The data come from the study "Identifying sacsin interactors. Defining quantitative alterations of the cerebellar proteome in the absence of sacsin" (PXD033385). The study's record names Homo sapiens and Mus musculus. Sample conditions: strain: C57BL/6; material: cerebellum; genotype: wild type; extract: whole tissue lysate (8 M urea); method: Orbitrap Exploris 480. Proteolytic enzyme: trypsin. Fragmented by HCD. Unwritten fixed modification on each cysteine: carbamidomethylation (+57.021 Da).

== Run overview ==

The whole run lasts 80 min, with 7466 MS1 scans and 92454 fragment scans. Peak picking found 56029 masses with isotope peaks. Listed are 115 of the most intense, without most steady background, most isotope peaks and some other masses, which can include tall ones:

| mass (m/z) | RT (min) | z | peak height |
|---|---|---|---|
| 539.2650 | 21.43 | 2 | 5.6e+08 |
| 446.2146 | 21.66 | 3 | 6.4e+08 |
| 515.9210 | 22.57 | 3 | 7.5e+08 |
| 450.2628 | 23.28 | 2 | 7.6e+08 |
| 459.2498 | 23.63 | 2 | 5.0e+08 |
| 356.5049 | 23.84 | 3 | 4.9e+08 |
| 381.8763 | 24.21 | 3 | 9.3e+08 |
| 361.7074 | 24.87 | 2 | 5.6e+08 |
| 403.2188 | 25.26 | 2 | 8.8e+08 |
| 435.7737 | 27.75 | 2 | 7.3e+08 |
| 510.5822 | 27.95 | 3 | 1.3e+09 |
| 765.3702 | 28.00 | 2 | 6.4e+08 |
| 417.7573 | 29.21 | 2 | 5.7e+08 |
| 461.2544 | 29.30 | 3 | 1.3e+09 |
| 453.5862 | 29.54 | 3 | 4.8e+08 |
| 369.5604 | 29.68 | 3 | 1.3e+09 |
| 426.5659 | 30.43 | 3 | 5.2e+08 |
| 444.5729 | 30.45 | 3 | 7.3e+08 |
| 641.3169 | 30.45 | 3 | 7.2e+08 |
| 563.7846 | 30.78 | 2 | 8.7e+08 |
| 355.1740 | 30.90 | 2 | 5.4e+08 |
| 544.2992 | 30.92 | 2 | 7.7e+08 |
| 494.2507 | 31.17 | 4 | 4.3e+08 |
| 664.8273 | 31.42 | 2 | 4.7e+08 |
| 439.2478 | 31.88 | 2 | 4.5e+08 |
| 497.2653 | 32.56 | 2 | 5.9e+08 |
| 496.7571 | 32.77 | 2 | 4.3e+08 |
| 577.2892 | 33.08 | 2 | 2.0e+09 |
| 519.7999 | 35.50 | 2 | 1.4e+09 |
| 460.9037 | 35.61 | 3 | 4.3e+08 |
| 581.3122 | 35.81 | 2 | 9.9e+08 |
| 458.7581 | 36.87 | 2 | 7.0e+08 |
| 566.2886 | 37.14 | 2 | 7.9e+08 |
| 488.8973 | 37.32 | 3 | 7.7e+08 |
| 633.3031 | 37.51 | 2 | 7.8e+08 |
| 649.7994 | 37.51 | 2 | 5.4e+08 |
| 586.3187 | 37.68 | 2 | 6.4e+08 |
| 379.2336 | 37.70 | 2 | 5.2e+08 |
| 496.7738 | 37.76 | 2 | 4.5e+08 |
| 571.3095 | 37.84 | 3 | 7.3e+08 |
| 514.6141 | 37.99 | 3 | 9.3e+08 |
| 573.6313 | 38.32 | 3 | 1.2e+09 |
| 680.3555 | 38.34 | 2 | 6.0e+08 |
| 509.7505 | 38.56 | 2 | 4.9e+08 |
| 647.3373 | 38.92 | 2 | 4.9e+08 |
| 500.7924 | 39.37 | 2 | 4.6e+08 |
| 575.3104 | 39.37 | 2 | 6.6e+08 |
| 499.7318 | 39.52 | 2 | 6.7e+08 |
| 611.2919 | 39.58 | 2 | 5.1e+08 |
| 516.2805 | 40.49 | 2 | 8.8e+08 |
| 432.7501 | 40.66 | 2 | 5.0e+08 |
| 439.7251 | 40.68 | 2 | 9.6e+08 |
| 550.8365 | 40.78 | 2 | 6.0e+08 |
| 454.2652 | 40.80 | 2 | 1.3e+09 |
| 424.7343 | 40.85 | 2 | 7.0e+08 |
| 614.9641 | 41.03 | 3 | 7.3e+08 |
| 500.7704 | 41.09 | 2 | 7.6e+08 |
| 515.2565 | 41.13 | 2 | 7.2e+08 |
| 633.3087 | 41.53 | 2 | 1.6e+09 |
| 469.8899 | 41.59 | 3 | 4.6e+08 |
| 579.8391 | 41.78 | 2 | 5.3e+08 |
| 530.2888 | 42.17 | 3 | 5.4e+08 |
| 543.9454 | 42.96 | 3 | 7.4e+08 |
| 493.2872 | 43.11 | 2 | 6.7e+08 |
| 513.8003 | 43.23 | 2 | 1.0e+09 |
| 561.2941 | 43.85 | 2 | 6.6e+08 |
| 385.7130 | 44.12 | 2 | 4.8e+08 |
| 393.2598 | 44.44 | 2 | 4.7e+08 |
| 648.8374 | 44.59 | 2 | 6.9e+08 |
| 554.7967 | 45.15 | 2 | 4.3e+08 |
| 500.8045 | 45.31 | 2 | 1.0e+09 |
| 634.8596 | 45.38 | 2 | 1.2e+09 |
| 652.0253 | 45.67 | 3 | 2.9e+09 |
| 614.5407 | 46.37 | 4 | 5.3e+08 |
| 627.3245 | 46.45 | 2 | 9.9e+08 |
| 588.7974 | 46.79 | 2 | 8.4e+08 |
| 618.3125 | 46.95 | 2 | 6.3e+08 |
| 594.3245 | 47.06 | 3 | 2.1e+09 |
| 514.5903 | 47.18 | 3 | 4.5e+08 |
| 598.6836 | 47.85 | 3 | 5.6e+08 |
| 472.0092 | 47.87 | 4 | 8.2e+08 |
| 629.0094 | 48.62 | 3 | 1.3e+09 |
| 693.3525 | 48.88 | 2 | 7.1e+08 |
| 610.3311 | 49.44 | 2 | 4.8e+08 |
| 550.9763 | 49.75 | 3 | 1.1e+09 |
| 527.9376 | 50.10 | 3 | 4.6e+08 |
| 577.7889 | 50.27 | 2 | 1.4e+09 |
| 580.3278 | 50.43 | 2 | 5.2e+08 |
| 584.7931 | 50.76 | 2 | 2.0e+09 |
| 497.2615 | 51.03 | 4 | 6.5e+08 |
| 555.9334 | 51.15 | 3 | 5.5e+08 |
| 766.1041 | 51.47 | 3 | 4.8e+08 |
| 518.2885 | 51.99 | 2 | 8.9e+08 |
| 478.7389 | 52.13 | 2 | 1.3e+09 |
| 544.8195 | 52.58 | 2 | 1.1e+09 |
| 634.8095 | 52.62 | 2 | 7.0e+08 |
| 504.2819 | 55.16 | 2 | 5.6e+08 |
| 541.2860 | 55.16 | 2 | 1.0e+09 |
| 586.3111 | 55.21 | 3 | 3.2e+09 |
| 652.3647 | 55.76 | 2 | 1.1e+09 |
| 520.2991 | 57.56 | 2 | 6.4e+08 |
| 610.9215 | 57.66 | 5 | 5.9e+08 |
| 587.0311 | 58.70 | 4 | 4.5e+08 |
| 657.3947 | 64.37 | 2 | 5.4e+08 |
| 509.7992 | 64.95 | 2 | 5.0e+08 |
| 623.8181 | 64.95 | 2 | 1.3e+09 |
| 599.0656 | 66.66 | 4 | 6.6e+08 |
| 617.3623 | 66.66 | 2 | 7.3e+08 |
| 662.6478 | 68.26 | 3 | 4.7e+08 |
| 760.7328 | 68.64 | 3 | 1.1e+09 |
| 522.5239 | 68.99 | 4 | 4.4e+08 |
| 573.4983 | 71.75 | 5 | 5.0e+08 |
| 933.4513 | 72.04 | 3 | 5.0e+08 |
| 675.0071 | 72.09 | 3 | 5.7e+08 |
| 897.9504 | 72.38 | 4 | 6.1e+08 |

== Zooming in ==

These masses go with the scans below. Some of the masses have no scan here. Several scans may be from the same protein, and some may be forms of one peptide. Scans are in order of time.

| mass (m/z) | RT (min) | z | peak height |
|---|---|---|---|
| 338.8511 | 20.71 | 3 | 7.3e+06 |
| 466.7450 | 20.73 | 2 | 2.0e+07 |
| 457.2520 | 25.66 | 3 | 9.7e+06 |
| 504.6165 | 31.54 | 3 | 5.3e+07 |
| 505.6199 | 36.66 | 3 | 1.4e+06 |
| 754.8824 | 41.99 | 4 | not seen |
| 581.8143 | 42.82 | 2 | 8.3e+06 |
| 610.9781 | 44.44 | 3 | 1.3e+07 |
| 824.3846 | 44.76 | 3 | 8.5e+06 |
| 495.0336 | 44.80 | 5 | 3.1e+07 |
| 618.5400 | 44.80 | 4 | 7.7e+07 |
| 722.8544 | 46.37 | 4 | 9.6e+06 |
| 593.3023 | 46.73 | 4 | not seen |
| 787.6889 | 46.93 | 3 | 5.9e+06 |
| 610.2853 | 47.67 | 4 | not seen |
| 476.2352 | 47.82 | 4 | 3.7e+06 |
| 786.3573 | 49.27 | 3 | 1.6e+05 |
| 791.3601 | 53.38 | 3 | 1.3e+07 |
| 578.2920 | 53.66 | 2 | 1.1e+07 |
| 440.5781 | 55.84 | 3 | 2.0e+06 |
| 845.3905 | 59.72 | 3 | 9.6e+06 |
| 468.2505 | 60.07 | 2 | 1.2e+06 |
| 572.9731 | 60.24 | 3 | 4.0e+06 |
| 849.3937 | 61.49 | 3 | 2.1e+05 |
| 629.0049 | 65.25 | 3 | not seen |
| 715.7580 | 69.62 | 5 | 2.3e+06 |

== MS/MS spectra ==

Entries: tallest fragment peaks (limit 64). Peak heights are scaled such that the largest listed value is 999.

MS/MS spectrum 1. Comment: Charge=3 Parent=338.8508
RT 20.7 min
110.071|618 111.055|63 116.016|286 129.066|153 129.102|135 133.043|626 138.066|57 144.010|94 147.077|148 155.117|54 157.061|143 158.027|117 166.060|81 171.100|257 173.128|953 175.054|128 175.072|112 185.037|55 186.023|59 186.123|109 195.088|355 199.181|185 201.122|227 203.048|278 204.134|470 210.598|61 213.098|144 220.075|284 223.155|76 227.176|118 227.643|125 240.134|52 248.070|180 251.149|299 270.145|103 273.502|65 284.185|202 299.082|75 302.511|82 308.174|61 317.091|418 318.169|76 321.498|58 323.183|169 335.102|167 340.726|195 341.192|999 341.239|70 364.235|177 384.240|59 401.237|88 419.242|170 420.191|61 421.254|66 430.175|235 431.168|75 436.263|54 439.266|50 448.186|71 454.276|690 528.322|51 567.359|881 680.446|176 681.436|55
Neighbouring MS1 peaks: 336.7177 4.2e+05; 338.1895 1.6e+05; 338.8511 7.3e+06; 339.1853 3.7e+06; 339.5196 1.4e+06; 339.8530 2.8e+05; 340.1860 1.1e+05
Shortlist:
- CSSILLHGK - 99%
Fragment matches: y2 (204.134), y3 (341.192), y3^2+ (171.100), y4 (454.276), y4^2+ (227.643), y5 (567.359), y5^2+ (284.185), y6 (680.446), y6^2+ (340.726), y7^2+ (384.240), b2 (248.070), b3 (335.102), b4 (448.186), y1-18 (129.102), y2-18 (186.123), y3-18 (323.183), y8-17^2+ (419.242), b3-18 (317.091), b4-18 (430.175), a1 (133.043), a2 (220.075), a4 (420.191), int. SS-28 (147.077), int. SS-18 (157.061), int. SI-28 (173.128), int. SS (175.072), int. HG (195.088), int. IL-28 (199.181), int. SI (201.122), int. LH-28 (223.155), int. IL (227.176), int. LH (251.149), int. LHG (308.174), int. LLH (364.235), int. SSIL (401.237), int. LLHG (421.254), immonium H (110.071)

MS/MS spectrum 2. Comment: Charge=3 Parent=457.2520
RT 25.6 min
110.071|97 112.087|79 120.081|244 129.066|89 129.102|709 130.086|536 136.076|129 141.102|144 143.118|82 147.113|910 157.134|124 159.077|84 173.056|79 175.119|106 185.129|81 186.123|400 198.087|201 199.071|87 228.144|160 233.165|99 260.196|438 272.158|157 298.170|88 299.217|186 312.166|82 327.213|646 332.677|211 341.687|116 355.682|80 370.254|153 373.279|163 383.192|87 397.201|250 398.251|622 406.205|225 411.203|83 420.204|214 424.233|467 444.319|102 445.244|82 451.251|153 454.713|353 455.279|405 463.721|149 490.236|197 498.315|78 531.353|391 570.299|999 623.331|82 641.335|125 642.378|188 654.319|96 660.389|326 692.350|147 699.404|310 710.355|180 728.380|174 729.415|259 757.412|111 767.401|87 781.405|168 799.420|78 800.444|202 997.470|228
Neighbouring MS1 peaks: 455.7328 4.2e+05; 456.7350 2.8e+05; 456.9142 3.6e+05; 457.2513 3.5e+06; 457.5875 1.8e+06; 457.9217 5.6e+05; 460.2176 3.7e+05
Shortlist:
- RAVAGDAS(-h2o)ESALLK - 90%
Fragment matches: y1 (147.113), y2 (260.196), y3 (373.279), y4 (444.319), y5 (531.353), y6 (660.389), y7 (729.415), y8 (800.444), b2 (228.144), b3 (327.213), b4 (398.251), b6 (570.299), b7 (641.335), b8 (710.355), b8^2+ (355.682), b9^2+ (420.204), b10^2+ (463.721), b11 (997.470), y1-18 (129.102), y1-17 (130.086), y6-18 (642.378), b7-18 (623.331), b7-18^2+ (312.166), b8-18 (692.350), b9-18^2+ (411.203), b10-18^2+ (454.713), b11-18^2+ (490.236), a3 (299.217), a4 (370.254), prec-18^3+ (451.251), int. AG (129.066), int. AL-28 (157.134), int. SA (159.077), int. GD (173.056), int. AL (185.129), int. S(-h2o)E (199.071), int. SAL (272.158), immonium R-17 (112.087)

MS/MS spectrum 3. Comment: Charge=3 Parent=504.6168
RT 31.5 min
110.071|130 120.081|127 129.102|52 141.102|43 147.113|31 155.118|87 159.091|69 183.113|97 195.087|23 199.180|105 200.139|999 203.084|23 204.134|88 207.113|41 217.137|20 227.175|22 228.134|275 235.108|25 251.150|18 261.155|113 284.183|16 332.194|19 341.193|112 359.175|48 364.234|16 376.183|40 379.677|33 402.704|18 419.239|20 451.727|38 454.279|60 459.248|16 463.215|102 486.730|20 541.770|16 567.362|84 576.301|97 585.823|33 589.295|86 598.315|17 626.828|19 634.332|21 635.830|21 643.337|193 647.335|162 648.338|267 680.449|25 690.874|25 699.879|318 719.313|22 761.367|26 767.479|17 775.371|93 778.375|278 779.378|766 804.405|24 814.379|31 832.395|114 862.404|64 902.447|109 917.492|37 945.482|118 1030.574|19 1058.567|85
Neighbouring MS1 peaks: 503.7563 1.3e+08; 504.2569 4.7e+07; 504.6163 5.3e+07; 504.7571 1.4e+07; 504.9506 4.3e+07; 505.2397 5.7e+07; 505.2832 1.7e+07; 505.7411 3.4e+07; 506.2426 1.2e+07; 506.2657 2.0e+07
Compared with scan 1, the neutral mass is about 497.30 Da heavier. Shared peaks include that scan's y2, y3, y4, y5, y5^2+ and y6. Shifted by that mass: that scan's b3 to 832.395 (b7 here), b4 to 945.482 (b8 here).
Shortlist:
- ILDRCSSILLHGK - 99%
Fragment matches: y1 (147.113), y2 (204.134), y3 (341.193), y4 (454.279), y5 (567.362), y5^2+ (284.183), y6 (680.449), y7 (767.479), y10^2+ (585.823), y11^2+ (643.337), y12^2+ (699.879), b2 (227.175), b7 (832.395), b8 (945.482), b9 (1058.567), y1-18 (129.102), y11-18^2+ (634.332), y12-18^2+ (690.874), a2 (199.180), a7 (804.405), a8 (917.492), a9 (1030.574), int. LLH (364.234), immonium H (110.071)
Probably mixed in: NIMALSDGGK (2+), giving b2 (228.134), y3 (261.155), b3 (359.175), y4 (376.183), y5 (463.215), y6 (576.301), y7 (647.335), y8 (778.375)

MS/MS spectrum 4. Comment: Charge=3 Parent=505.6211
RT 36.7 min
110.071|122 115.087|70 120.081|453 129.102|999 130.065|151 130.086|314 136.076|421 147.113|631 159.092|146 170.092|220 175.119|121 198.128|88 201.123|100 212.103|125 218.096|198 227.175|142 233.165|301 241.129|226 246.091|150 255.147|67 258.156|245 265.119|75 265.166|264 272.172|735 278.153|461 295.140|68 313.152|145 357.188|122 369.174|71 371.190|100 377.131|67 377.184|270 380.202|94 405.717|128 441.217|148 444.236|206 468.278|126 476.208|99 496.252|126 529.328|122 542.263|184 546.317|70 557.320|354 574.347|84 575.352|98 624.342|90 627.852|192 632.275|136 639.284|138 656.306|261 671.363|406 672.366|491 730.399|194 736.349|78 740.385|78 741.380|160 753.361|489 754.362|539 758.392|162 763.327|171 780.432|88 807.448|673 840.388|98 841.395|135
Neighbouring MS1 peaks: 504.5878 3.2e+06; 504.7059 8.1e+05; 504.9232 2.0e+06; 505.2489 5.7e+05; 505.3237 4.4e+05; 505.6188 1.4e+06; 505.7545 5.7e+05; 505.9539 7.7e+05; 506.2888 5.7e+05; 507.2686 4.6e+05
Shortlist:
- LFYGVKPGPGVGAPR - 90%
Fragment matches: y1 (175.119), y2 (272.172), y9 (807.448), y10^2+ (468.278), y12^2+ (546.317), y13^2+ (627.852), y2-17 (255.147), a2 (233.165), int. GPG (212.103), immonium F (120.081), immonium Y (136.076)
Probably mixed in: TRWLNSPNTYMK (3+), giving y1 (147.113), b2 (258.156), y2 (278.153), y3 (441.217), b3 (444.236), y4 (542.263), b4 (557.320), y5 (656.306), b5 (671.363), y6 (753.361), b6 (758.392), y7 (840.388)

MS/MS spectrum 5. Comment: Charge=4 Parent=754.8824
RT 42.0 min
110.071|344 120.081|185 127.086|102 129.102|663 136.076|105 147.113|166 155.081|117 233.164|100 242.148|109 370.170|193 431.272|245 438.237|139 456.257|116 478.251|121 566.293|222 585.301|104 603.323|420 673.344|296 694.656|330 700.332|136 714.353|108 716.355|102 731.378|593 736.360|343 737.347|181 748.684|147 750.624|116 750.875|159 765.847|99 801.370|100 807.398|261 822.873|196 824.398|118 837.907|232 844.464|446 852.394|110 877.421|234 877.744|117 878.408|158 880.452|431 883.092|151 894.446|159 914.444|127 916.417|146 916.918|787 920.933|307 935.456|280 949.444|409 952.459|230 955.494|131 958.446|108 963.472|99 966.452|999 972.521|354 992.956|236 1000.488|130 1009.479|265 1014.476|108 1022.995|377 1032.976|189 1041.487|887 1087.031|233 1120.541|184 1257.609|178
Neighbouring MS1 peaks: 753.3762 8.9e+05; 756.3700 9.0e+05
Shortlist:
- KFACNGTVIEHPEYGEVIQLQGDQRK - 90%
Fragment matches: y1 (147.113), y3 (431.272), y5 (603.323), y6 (731.378), y7 (844.464), y8 (972.521), y15^2+ (880.452), y24^3+ (914.444), y25^3+ (963.472), b10 (1120.541), b11 (1257.609), b15^2+ (852.394), b16^2+ (916.918), b17^2+ (966.452), b18^2+ (1022.995), b19^2+ (1087.031), b22^3+ (824.398), y1-18 (129.102), y6-17 (714.353), y8-17 (955.494), y8-17^2+ (478.251), b18-17^2+ (1014.476), prec-17^4+ (750.624), int. IQ (242.148), immonium H (110.071), immonium F (120.081), immonium Y (136.076), prec-17^4+ isotope (750.875)

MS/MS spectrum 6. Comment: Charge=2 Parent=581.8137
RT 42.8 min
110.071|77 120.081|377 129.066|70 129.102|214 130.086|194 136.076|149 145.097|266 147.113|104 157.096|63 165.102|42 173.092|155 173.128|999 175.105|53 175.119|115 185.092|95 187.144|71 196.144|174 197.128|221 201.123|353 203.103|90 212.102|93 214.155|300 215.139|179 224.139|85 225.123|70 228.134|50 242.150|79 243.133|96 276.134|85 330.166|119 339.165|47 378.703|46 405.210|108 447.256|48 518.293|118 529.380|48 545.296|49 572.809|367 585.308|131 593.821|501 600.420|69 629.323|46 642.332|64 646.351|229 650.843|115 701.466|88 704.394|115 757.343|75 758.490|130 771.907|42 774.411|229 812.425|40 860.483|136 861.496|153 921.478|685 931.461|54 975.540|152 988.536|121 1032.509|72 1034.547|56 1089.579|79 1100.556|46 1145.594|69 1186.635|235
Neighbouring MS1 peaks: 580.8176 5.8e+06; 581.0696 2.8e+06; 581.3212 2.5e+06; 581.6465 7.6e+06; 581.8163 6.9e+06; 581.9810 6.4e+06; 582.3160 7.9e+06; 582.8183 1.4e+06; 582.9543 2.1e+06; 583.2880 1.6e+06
Shortlist:
- QIFQQLTER - 99%
Fragment matches: y1 (175.119), y3 (405.210), y4 (518.293), y5 (646.351), y6 (774.411), y7 (921.478), b2 (242.150), y5-17 (629.323), y6-18^2+ (378.703), b2-18 (224.139), b2-17 (225.123), a2 (214.155), prec-18^2+ (572.809), immonium F (120.081)

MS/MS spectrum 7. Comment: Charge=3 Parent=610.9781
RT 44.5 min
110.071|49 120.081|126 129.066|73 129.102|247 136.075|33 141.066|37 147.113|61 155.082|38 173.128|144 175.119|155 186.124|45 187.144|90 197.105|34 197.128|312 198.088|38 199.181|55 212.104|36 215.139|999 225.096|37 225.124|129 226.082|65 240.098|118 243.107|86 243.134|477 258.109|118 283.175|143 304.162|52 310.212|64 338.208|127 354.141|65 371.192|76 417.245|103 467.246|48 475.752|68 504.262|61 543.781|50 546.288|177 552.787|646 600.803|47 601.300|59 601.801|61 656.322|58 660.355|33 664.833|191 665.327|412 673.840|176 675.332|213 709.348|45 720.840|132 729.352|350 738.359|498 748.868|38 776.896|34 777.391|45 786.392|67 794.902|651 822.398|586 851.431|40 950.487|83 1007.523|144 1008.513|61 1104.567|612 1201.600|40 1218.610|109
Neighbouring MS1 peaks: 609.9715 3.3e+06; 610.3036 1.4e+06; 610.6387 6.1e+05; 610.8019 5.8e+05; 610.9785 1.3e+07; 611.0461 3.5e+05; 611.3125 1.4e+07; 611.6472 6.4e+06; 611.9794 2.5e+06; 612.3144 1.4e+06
Shortlist:
- ELLEQNPGKFEELER - 99%
Fragment matches: y1 (175.119), y2 (304.162), y3 (417.245), y4 (546.288), y5 (675.332), y6 (822.398), y7 (950.487), y7^2+ (475.752), y8 (1007.523), y8^2+ (504.262), y9 (1104.567), y9^2+ (552.787), y10 (1218.610), y11^2+ (673.840), y12^2+ (738.359), y13^2+ (794.902), b2 (243.134), y9-18^2+ (543.781), y10-18^2+ (600.803), y10-17^2+ (601.300), y11-18^2+ (664.833), y11-17^2+ (665.327), y12-18^2+ (729.352), y13-17^2+ (786.392), b2-18 (225.124), b3-18 (338.208), b4-18 (467.246), b6-18 (709.348), a2 (215.139), int. PG (155.082), int. GK (186.124), int. NP (212.104), int. EQ-18 (240.098), int. QN (243.107), int. EQ (258.109), int. PGK (283.175), int. LEQ (371.192), immonium F (120.081), y10-17^2+ isotope (601.801)

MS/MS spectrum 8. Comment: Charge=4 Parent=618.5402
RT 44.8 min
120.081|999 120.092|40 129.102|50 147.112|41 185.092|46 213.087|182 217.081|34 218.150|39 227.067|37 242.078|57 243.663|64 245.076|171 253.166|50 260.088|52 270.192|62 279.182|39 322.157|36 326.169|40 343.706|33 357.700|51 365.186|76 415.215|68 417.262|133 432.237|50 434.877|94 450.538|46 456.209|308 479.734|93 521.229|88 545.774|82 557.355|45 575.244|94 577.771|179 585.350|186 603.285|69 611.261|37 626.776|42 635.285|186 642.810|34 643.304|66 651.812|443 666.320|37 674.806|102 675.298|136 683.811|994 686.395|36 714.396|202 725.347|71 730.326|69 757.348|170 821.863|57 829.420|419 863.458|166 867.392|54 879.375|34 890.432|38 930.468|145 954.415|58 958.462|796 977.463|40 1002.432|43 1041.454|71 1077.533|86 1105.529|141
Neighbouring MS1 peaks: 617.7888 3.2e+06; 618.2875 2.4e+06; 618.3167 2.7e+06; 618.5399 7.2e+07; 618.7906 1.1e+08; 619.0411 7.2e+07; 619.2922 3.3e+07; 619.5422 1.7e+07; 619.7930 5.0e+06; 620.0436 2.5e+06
Shortlist:
- LRFPAEDEFPDLSSHNNHM(ox)AK - 99%
Fragment matches: y1 (147.112), y2 (218.150), y3 (365.186), y6 (730.326), y7 (867.392), y8 (954.415), y9 (1041.454), y9^2+ (521.229), y10^2+ (577.771), y11^2+ (635.285), y12^2+ (683.811), y12^3+ (456.209), y13^2+ (757.348), y14^2+ (821.863), y15^2+ (879.375), b2 (270.192), b3 (417.262), b5 (585.350), b6 (714.396), b6^2+ (357.700), b7 (829.420), b7^2+ (415.215), b8 (958.462), b8^2+ (479.734), b9 (1105.529), y1-18 (129.102), y10-64^2+ (545.774), y11-64^2+ (603.285), y11-17^2+ (626.776), y12-64^2+ (651.812), y12-18^2+ (674.806), y12-17^2+ (675.298), y13-64^2+ (725.347), b2-17 (253.166), a5 (557.355), a6 (686.395), a8 (930.468), a9 (1077.533), int. PD-28 (185.092), int. PD (213.087), int. ED-28 (217.081), int. ED-18 (227.067), int. ED (245.076), int. PDL (326.169), immonium F (120.081)

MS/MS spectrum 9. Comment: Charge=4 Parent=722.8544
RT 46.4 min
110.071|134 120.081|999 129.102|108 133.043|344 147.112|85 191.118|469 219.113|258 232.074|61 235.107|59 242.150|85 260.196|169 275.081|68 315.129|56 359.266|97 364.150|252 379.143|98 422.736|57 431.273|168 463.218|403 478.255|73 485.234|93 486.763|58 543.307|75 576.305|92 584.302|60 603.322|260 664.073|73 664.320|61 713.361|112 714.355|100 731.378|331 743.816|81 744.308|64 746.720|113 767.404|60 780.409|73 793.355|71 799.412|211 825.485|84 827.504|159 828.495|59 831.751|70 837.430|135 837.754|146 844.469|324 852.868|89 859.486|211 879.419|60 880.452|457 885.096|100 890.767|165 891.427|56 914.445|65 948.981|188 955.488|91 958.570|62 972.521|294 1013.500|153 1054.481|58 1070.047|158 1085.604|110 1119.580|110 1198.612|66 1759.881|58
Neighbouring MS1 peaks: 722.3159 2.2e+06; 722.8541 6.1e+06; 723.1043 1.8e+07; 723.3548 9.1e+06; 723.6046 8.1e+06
Against scan 5, this peptide measures about 128.11 Da lighter. The peaks in common include scan 5's y1, y3, y5, y6, y7, y8, y15^2+ and y24^3+. Shifted by that mass, divided by the ion's charge: scan 5's b16^2+ to 852.868 (b15^2+ here).
Shortlist:
- FACNGTVIEHPEYGEVIQLQGDQRK - 99%
Fragment matches: y1 (147.112), y3 (431.273), y5 (603.322), y6 (731.378), y7 (844.469), y7^2+ (422.736), y8 (972.521), y8^2+ (486.763), y9 (1085.604), y9^2+ (543.307), y13^2+ (767.404), y15 (1759.881), y15^2+ (880.452), y16^2+ (948.981), y17^2+ (1013.500), y18^2+ (1070.047), y19^2+ (1119.580), y19^3+ (746.720), y20^3+ (780.409), y21^2+ (1198.612), y21^3+ (799.412), y22^3+ (837.430), y23^3+ (890.767), y24^3+ (914.445), b2 (219.113), b3 (379.143), b15^2+ (852.868), y1-18 (129.102), y6-18 (713.361), y6-17 (714.355), y8-17 (955.488), y8-17^2+ (478.255), a2 (191.118), int. AC (232.074), int. IQ (242.150), int. CN (275.081), immonium H (110.071), immonium F (120.081), immonium C(cam) (133.043)

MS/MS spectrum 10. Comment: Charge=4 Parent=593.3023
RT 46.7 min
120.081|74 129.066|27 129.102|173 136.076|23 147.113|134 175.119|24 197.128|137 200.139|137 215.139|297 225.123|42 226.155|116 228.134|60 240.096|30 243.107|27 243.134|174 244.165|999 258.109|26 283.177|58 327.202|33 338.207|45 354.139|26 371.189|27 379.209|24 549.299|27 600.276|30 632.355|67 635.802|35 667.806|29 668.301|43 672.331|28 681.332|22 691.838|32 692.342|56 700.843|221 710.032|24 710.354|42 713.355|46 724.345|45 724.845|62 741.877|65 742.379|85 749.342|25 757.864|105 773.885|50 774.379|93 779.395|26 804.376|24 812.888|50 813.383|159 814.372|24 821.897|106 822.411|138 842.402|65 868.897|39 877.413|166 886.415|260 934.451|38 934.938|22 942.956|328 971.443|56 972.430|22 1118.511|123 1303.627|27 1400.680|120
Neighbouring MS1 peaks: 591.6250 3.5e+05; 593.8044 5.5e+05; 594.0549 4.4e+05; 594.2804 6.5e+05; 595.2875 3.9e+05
Compared with scan 7, this peptide measures about 539.27 Da heavier. Recurring here: that scan's b2. Moved by the same mass, divided by the ion's charge: scan 7's y8^2+ to 773.885 (y14^2+ here), y9^2+ to 822.411 (y15^2+ here).
Shortlist:
- ELLEQNPGKFEELERAAGDPK - 90%
Fragment matches: y1 (147.113), y2 (244.165), y12^2+ (681.332), y14^2+ (773.885), y15^2+ (822.411), y18^3+ (672.331), y19^3+ (710.032), b2 (243.134), y1-18 (129.102), y2-18 (226.155), y17-18^2+ (934.451), b2-18 (225.123), b3-18 (338.207), a2 (215.139), int. PGK (283.177), int. LEQ (371.189), immonium F (120.081), y14^2+ isotope (774.379)

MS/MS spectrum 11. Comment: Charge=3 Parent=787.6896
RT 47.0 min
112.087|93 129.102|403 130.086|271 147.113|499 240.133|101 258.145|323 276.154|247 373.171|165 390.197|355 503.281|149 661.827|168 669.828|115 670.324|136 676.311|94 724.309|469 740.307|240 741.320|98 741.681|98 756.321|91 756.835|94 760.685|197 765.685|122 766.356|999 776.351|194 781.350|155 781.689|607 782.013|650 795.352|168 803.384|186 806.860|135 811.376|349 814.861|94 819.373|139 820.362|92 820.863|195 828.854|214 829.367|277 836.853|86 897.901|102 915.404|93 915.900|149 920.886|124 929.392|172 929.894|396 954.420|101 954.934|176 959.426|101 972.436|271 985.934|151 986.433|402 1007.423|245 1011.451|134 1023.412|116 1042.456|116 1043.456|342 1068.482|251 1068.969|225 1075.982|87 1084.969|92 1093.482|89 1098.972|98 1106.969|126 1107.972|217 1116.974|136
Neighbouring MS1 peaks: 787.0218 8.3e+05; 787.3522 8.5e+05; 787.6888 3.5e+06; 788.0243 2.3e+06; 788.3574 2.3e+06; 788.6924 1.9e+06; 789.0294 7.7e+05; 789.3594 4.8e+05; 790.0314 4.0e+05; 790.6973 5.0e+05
Shortlist:
- RYTMGDAPDFDRSQW(diox)LNEK - 85%
Fragment matches: y1 (147.113), y2 (276.154), y3 (390.197), y4 (503.281), y13^2+ (819.373), b6 (724.309), b7 (795.352), b9 (1007.423), b13^2+ (756.835), b14^2+ (820.863), b15^2+ (929.894), b16^2+ (986.433), b17^2+ (1043.456), b18^2+ (1107.972), y1-18 (129.102), y1-17 (130.086), y2-18 (258.145), y3-17 (373.171), b15-18^2+ (920.886), b18-18^2+ (1098.972), prec-18^3+ (781.689), prec-17^3+ (782.013), immonium R-17 (112.087)

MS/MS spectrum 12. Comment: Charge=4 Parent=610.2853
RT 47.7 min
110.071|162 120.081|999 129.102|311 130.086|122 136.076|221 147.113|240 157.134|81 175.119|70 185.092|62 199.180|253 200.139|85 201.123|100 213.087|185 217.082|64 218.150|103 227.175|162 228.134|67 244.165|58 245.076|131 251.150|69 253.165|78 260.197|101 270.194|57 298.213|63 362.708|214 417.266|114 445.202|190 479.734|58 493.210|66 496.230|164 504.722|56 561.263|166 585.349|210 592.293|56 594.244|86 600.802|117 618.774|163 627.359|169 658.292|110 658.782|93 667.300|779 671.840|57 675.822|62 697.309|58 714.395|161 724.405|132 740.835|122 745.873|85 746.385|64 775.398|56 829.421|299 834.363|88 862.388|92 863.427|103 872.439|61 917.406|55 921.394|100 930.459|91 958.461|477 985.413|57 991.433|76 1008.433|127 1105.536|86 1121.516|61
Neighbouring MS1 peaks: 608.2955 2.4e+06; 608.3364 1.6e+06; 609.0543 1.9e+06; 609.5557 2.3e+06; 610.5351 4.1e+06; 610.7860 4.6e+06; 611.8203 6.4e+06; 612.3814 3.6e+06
Shortlist:
- LRFPAEDEFPDLSSHN(-nh3)NHMAK - 35%
- LRFPAEDEFPDLSSHNN(-nh3)HMAK - 35%
Same sequence; the site is what is uncertain.
Fragment matches for the leading candidate: y1 (147.113), y2 (218.150), y6 (697.309), y7 (834.363), y8 (921.394), y9 (1008.433), y9^2+ (504.722), y10 (1121.516), y10^2+ (561.263), y11^2+ (618.774), y12^2+ (667.300), y12^3+ (445.202), y13^2+ (740.835), b2 (270.194), b3 (417.266), b5 (585.349), b6 (714.395), b7 (829.421), b8 (958.461), b8^2+ (479.734), b9 (1105.536), y1-18 (129.102), y1-17 (130.086), y2-18 (200.139), y2-17 (201.123), y12-18^2+ (658.292), y12-17^2+ (658.782), b2-17 (253.165), int. PD-28 (185.092), int. PD (213.087), int. ED-28 (217.082), int. ED (245.076), immonium H (110.071), immonium F (120.081)

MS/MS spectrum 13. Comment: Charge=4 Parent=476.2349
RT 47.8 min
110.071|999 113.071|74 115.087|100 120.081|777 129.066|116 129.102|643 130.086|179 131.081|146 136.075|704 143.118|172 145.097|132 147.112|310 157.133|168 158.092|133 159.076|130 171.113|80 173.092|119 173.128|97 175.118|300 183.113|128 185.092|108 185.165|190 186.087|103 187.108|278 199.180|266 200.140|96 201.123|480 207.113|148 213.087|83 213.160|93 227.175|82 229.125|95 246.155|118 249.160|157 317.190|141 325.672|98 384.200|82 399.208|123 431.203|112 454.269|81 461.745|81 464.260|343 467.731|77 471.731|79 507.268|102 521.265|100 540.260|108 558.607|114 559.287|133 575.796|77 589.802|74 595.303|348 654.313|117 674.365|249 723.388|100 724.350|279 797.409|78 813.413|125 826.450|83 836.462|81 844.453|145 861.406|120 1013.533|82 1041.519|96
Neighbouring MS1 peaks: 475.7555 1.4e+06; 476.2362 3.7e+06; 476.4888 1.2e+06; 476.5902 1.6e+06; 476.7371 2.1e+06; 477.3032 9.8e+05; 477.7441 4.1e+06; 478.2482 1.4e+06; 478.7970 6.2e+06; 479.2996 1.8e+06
Shortlist:
- DLHRQFPFHEMFAAR - 99%
Fragment matches: y1 (175.118), y2 (246.155), y3 (317.190), y4 (464.260), y5 (595.303), y6 (724.350), y7 (861.406), y7^2+ (431.203), y13^3+ (558.607), b5^2+ (325.672), b6 (797.409), b6^2+ (399.208), b8 (1041.519), b8^2+ (521.265), b9^2+ (589.802), b10^2+ (654.313), y1-17 (158.092), y2-17 (229.125), a2 (201.123), a8 (1013.533), prec-18^4+ (471.731), immonium H (110.071), immonium F (120.081)

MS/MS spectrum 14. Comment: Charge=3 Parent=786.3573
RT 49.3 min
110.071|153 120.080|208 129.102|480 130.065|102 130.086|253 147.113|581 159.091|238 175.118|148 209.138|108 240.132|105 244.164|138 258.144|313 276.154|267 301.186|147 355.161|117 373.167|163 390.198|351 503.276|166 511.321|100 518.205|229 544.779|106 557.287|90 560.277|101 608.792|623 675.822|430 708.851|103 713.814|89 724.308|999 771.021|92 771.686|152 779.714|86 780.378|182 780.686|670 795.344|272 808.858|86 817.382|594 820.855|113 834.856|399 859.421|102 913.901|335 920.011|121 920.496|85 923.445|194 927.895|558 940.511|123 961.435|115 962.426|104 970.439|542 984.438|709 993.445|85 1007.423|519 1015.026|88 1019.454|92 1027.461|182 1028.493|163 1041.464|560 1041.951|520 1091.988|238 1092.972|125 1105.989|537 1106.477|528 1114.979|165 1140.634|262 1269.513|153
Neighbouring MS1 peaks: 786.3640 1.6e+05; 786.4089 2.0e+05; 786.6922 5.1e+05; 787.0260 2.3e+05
Against scan 11, the neutral mass is about 4.00 Da lighter. Shared peaks include that scan's b6, b7, b9, y1, y2, y3 and y4. Moved by the same mass, divided by the ion's charge: that scan's b15^2+ to 927.895, b16^2+ to 984.438, b17^2+ to 1041.464, b18^2+ to 1105.989, y13^2+ to 817.382.
Shortlist:
- RYTMGDAPDFDRS(fo)QWLNEK - 85%
Fragment matches: y1 (147.113), y2 (276.154), y3 (390.198), y4 (503.276), y8^2+ (544.779), y10^2+ (675.822), y13^2+ (817.382), y17^2+ (1019.454), b6 (724.308), b7 (795.344), b9 (1007.423), b11 (1269.513), b14^2+ (834.856), b15^2+ (927.895), b16^2+ (984.438), b17^2+ (1041.464), b18^2+ (1105.989), y1-18 (129.102), y1-17 (130.086), y2-18 (258.144), y3-17 (373.167), prec-17^3+ (780.686), immonium F (120.080), immonium W (159.091)

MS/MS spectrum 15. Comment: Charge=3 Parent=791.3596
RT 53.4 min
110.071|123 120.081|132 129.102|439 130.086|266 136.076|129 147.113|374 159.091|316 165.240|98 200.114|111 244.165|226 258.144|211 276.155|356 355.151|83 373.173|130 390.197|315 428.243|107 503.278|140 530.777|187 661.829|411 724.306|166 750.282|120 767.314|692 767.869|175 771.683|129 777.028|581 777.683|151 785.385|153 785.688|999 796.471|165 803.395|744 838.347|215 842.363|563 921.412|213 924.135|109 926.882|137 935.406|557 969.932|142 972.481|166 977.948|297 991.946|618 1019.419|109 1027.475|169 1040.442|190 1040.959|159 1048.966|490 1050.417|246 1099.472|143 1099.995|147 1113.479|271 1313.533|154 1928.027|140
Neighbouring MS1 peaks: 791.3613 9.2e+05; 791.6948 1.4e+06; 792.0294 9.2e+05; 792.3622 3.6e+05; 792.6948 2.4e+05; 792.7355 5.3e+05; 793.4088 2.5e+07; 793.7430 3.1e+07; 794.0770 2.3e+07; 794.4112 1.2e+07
Against scan 11, the neutral mass is about 11.01 Da heavier. The peaks in common include scan 11's y1, y2, y3 and y4. Shifted by that mass, divided by the ion's charge: scan 11's b16^2+ to 991.946, b17^2+ to 1048.966, b18^2+ to 1113.479.
Shortlist:
- (carb)-RYTMGDAPDFDRSQWLNEK - 65%
Fragment matches: y1 (147.113), y2 (276.155), y3 (390.197), y4 (503.278), y8^2+ (530.777), y10^2+ (661.829), y12^2+ (767.869), y13^2+ (803.395), b1 (200.114), b6 (767.314), b7 (838.347), b8 (935.406), b9 (1050.417), b14^2+ (842.363), b16^2+ (991.946), b17^2+ (1048.966), b18^2+ (1113.479), y1-18 (129.102), y1-17 (130.086), y2-18 (258.144), y3-17 (373.173), b6-17 (750.282), b15-17^2+ (926.882), b17-17^2+ (1040.442), prec-17^3+ (785.688), immonium F (120.081), immonium Y (136.076), immonium W (159.091)

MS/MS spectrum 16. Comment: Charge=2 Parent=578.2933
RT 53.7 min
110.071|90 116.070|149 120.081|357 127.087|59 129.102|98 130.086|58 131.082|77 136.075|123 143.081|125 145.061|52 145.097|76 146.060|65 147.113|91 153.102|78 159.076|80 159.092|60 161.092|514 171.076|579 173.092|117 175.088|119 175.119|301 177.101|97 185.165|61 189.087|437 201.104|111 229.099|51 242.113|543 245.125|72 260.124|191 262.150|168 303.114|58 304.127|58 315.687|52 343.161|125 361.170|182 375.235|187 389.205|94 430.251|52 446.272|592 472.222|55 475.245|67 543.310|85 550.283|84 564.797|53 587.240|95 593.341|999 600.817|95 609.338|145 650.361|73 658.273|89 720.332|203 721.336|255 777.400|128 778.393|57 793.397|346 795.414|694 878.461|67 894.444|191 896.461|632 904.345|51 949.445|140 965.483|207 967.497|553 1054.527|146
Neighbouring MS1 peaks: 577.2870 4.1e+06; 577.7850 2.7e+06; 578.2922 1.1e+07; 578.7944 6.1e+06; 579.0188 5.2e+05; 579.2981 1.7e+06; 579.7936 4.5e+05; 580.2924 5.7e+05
Shortlist:
- TSATW(ox)FALSR - 75%
Fragment matches: y1 (175.119), y2 (262.150), y3 (375.235), y4 (446.272), y5 (593.341), y6 (795.414), y7 (896.461), y8 (967.497), y9 (1054.527), b2 (189.087), b3 (260.124), b4 (361.170), y2-17 (245.125), y6-18 (777.400), y6-17 (778.393), y6-18^2+ (389.205), y8-18^2+ (475.245), b2-18 (171.076), b3-18 (242.113), b4-18 (343.161), a2 (161.092), int. SA-28 (131.082), int. AT-28 (145.097), int. SA (159.076), int. AT (173.092), int. TW(ox) (304.127), immonium F (120.081), immonium W (159.092)

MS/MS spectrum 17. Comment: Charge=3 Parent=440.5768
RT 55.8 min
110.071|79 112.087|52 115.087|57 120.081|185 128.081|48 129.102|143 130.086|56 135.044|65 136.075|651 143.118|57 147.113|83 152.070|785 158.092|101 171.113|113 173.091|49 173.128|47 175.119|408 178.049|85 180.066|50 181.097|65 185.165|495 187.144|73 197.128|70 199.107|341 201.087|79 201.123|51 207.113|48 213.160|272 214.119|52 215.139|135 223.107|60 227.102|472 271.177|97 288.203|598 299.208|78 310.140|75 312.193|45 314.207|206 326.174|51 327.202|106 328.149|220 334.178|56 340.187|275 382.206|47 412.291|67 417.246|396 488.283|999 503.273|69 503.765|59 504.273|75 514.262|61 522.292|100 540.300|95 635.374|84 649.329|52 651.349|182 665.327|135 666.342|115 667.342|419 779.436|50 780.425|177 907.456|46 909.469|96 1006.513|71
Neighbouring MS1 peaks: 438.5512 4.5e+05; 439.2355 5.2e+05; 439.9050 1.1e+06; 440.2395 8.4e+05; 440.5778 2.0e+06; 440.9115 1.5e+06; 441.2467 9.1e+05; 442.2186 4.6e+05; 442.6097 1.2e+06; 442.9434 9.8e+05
Shortlist: not identified

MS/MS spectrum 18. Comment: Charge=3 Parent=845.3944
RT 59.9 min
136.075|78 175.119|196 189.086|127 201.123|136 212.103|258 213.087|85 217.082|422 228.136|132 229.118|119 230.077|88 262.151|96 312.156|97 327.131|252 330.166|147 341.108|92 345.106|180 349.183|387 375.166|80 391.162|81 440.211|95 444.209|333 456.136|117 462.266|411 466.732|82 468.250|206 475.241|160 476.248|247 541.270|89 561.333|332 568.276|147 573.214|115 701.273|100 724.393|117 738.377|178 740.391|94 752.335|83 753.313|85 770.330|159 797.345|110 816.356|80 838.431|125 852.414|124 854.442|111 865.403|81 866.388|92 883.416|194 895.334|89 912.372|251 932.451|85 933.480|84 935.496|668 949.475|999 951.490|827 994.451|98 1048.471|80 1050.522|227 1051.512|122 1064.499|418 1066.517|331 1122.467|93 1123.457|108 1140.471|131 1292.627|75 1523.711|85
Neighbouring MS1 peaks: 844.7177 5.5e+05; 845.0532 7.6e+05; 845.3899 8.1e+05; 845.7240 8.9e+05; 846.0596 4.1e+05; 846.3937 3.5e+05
Shortlist:
- TDLNPDNLQGGDDLDP(ox)NYVLSSR - 65%
Fragment matches: y1 (175.119), y2 (262.151), y3 (349.183), y4 (462.266), y5 (561.333), y6 (724.393), y8 (951.490), y8^2+ (476.248), y9 (1066.517), y14 (1523.711), b2 (217.082), b3 (330.166), b4 (444.209), b7 (770.330), b8 (883.416), y8-18 (933.480), b3-18 (312.156), b8-18 (865.403), b8-17 (866.388), b9-17 (994.451), a2 (189.086), int. LS (201.123), int. NP (212.103), int. PD (213.087), int. LN (228.136), int. DL (229.118), int. DN (230.077), int. NPD (327.131), int. GGDD (345.106), int. P(ox)NY (391.162), int. DLNP (440.211), int. PDNLQ (568.276), immonium Y (136.075)

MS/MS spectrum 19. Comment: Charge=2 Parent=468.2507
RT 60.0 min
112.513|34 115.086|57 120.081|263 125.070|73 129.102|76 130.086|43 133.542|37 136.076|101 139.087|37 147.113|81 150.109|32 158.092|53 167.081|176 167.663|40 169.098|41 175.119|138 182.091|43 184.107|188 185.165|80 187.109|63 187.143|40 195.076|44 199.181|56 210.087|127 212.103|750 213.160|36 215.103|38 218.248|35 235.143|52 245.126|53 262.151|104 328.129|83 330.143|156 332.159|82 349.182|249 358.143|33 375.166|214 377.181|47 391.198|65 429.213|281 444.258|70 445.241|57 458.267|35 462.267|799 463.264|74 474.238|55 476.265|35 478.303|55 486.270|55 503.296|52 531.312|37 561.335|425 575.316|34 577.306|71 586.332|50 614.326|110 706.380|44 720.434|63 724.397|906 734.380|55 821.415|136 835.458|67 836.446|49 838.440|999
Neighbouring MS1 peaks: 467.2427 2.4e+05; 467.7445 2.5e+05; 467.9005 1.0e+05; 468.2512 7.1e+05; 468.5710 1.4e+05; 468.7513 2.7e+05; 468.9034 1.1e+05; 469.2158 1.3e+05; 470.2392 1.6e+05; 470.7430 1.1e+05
Shortlist:
- PNYVLSSR - 99%
Fragment matches: y1 (175.119), y2 (262.151), y3 (349.182), y4 (462.267), y5 (561.335), y6 (724.397), y7 (838.440), b2 (212.103), b3 (375.166), b4 (474.238), y1-17 (158.092), y2-17 (245.126), y3-17 (332.159), y4-18 (444.258), y4-17 (445.241), y7-17 (821.415), b2-17 (195.076), b3-17 (358.143), a2 (184.107), int. VL-28 (185.165), int. VL (213.160), int. NYV (377.181), immonium Y (136.076)

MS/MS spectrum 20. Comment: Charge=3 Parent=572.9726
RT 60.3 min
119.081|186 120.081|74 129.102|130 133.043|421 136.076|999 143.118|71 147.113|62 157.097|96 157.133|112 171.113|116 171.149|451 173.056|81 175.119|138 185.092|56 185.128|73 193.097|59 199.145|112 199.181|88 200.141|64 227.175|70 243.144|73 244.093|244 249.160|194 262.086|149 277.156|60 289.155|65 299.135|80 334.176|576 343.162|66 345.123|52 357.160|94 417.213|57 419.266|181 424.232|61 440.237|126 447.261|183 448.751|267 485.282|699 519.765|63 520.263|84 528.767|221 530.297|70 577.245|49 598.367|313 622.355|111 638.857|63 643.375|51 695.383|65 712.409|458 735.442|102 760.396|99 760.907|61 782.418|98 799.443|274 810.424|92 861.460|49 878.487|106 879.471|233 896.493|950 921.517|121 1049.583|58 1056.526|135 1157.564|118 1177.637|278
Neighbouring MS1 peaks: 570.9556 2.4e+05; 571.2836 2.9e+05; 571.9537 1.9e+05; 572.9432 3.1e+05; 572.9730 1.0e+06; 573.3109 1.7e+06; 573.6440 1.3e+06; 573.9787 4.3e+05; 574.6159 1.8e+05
Shortlist:
- LGYILTCPSNLGT(-h2o)GLR - 85%
Fragment matches: y1 (175.119), y5 (485.282), y5^2+ (243.144), y6 (598.367), y7 (712.409), y8 (799.443), y9 (896.493), y9^2+ (448.751), y10 (1056.526), y10^2+ (528.767), y11 (1157.564), b2 (171.113), b3 (334.176), b4 (447.261), y7-17 (695.383), y8-17 (782.418), y9-18 (878.487), y9-17 (879.471), y9-17^2+ (440.237), y10-18^2+ (519.765), b6-18 (643.375), a2 (143.118), a4 (419.266), int. PS-28 (157.097), int. PS (185.092), int. IL-28 (199.181), int. IL (227.175), int. YI-28 (249.160), int. TC (262.086), int. YI (277.156), int. PSN (299.135), int. CPS (345.123), immonium C(cam) (133.043), immonium Y (136.076)

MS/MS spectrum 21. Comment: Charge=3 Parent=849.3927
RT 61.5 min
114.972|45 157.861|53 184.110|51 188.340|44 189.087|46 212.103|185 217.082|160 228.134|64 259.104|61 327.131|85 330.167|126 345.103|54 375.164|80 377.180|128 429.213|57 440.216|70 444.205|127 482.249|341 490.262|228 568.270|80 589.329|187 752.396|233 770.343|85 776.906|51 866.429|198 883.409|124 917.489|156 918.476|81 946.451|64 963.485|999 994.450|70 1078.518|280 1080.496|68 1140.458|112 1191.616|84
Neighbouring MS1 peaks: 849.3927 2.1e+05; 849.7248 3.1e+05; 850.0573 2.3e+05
Shortlist:
- TDLNPDNLQGGDDLDPNYVLS(fo)SR - 45%
- TDLNPDNLQGGDDLDPNYVLSS(fo)R - 45%
Same sequence; the site is what is uncertain.
Fragment matches for the leading candidate: y3 (377.180), y4 (490.262), y5 (589.329), y6 (752.396), y7 (866.429), y8 (963.485), y8^2+ (482.249), y9 (1078.518), y10 (1191.616), b2 (217.082), b3 (330.167), b4 (444.205), b7 (770.343), b8 (883.409), y8-17 (946.451), b9-17 (994.450), a2 (189.087), int. NP-28 (184.110), int. NP (212.103), int. LN (228.134), int. NPD (327.131), int. GGDD (345.103), int. PNY (375.164), int. DLNP (440.216), int. PDNLQ (568.270)

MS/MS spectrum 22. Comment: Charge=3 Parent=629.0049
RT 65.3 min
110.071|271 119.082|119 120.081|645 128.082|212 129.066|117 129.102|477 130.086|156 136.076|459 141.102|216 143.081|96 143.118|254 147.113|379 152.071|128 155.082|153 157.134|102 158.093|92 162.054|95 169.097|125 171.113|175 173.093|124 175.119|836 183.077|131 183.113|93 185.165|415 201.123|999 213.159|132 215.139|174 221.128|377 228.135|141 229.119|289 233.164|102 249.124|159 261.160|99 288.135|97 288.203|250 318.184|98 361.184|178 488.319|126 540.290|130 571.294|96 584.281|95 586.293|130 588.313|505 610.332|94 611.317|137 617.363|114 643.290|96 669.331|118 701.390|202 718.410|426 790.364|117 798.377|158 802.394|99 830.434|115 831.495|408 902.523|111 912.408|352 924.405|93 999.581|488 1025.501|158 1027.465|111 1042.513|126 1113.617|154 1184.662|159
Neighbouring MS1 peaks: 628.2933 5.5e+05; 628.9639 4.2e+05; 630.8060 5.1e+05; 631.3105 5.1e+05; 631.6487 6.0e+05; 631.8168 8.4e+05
Shortlist:
- DISSAVQANPALTELSLR - 99%
Fragment matches: y1 (175.119), y2 (288.203), y4 (488.319), y5 (617.363), y6 (718.410), y7 (831.495), y8 (902.523), y9 (999.581), y10 (1113.617), y11 (1184.662), b2 (229.119), y1-17 (158.093), y6-17 (701.390), a2 (201.123)

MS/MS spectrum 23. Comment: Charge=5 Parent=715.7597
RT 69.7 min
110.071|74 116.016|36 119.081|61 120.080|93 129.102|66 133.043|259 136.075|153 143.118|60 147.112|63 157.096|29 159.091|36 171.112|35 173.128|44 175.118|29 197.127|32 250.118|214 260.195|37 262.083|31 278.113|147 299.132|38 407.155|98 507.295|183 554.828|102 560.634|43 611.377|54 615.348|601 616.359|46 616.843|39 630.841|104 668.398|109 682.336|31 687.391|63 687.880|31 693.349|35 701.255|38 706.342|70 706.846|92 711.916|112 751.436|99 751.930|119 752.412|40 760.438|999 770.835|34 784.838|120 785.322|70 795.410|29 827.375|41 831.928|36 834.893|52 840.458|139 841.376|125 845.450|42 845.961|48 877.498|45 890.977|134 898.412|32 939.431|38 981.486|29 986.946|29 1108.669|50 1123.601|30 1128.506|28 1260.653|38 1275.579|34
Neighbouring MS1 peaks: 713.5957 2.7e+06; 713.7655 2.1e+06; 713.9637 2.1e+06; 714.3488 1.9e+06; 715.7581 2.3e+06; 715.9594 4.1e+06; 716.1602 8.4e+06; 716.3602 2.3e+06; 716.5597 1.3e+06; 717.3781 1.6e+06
Shortlist:
- NYEFM(ox)WNPHLGYILTCPSNLGTGLRAGVHIK - 90%
Fragment matches: y1 (147.112), y2 (260.195), y11 (1108.669), y11^2+ (554.828), y12^2+ (611.377), y13^2+ (668.398), y14^2+ (711.916), y15^2+ (760.438), y15^3+ (507.295), y16^2+ (840.458), y16^3+ (560.634), y17^2+ (890.977), b2 (278.113), b3 (407.155), b5 (701.255), b12^2+ (784.838), b13^2+ (841.376), y1-18 (129.102), y15-18^2+ (751.436), y15-17^2+ (751.930), y16-17^2+ (831.928), b15-18^2+ (939.431), a2 (250.118), int. LG-28 (143.118), int. GV (157.096), int. LG (171.112), int. TC (262.083), immonium H (110.071), immonium F (120.080), immonium C(cam) (133.043), immonium Y (136.075), immonium W (159.091)

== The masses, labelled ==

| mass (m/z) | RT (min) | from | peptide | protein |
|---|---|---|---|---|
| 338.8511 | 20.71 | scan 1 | CSSILLHGK | Atp1a1 |
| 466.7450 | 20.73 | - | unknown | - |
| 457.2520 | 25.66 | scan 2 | RAVAGDAS(-h2o)ESALLK | Atp1a1 |
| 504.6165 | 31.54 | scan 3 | ILDRCSSILLHGK | Atp1a1 |
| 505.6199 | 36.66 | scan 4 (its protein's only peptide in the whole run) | LFYGVKPGPGVGAPR | Ppp1r18 (rests on one peptide) |
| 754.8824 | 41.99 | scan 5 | KFACNGTVIEHPEYGEVIQLQGDQRK | Eif1 (or a close relative) |
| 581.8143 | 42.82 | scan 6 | QIFQQLTER | Tecpr1 |
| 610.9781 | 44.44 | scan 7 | ELLEQNPGKFEELER | Tbc1d10b |
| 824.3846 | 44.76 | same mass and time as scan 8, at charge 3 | LRFPAEDEFPDLSSHNNHM(ox)AK | Ckb |
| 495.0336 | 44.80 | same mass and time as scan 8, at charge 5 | LRFPAEDEFPDLSSHNNHM(ox)AK | Ckb |
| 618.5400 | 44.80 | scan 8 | LRFPAEDEFPDLSSHNNHM(ox)AK | Ckb |
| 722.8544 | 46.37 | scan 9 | FACNGTVIEHPEYGEVIQLQGDQRK | Eif1 (or a close relative) |
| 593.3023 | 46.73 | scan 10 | ELLEQNPGKFEELERAAGDPK | Tbc1d10b |
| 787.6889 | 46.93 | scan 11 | RYTMGDAPDFDRSQW(diox)LNEK | Gstm1 |
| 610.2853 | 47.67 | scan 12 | LRFPAEDEFPDLSSHN(-nh3)NHMAK (only a guess) | Ckb, if the peptide is right |
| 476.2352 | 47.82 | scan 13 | DLHRQFPFHEMFAAR | Tbc1d10b |
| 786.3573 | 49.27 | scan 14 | RYTMGDAPDFDRS(fo)QWLNEK | Gstm1 |
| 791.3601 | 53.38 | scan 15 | (carb)-RYTMGDAPDFDRSQWLNEK (uncertain) | Gstm1, if the peptide is right |
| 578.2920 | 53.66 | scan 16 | TSATW(ox)FALSR (uncertain) | Atp1a1, if the peptide is right |
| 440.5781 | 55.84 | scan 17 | unknown | - |
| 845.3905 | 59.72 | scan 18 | TDLNPDNLQGGDDLDP(ox)NYVLSSR (uncertain) | Ckb, if the peptide is right |
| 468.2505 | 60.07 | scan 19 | PNYVLSSR | Ckb (or a close relative) |
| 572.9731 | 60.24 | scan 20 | LGYILTCPSNLGT(-h2o)GLR | Ckb (or a close relative) |
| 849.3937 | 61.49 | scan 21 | TDLNPDNLQGGDDLDPNYVLS(fo)SR (site uncertain) | Ckb |
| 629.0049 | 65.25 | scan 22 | DISSAVQANPALTELSLR | Rnh1 |
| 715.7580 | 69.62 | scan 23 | NYEFM(ox)WNPHLGYILTCPSNLGTGLRAGVHIK | Ckb |

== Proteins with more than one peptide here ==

- Scans 1, 2 and 3: 3 peptides of Sodium/potassium-transporting ATPase subunit alpha-1 (Atp1a1, Q8VDN2). These scans cover residues 445-458 and 514-526 of its 1023 residues. Scan 16 may belong here too.
- Scans 5 and 9: 2 peptides of Eukaryotic translation initiation factor 1 (Eif1, P48024). These scans cover residues 66-91 of its 113 residues. Each could also come from a close relative.
- Scans 7, 10 and 13: 3 peptides of TBC1 domain family member 10B (Tbc1d10b, Q8BHL3). These scans cover residues 364-384 and 392-406 of its 798 residues.
- Scans 8, 19, 20, 21 and 23: 5 peptides of Creatine kinase B-type (Ckb, Q04447). These scans cover residues 12-32, 108-130 and 268-298 of its 381 residues. 2 of the peptides could also come from a close relative. Scans 12 and 18 may belong here too.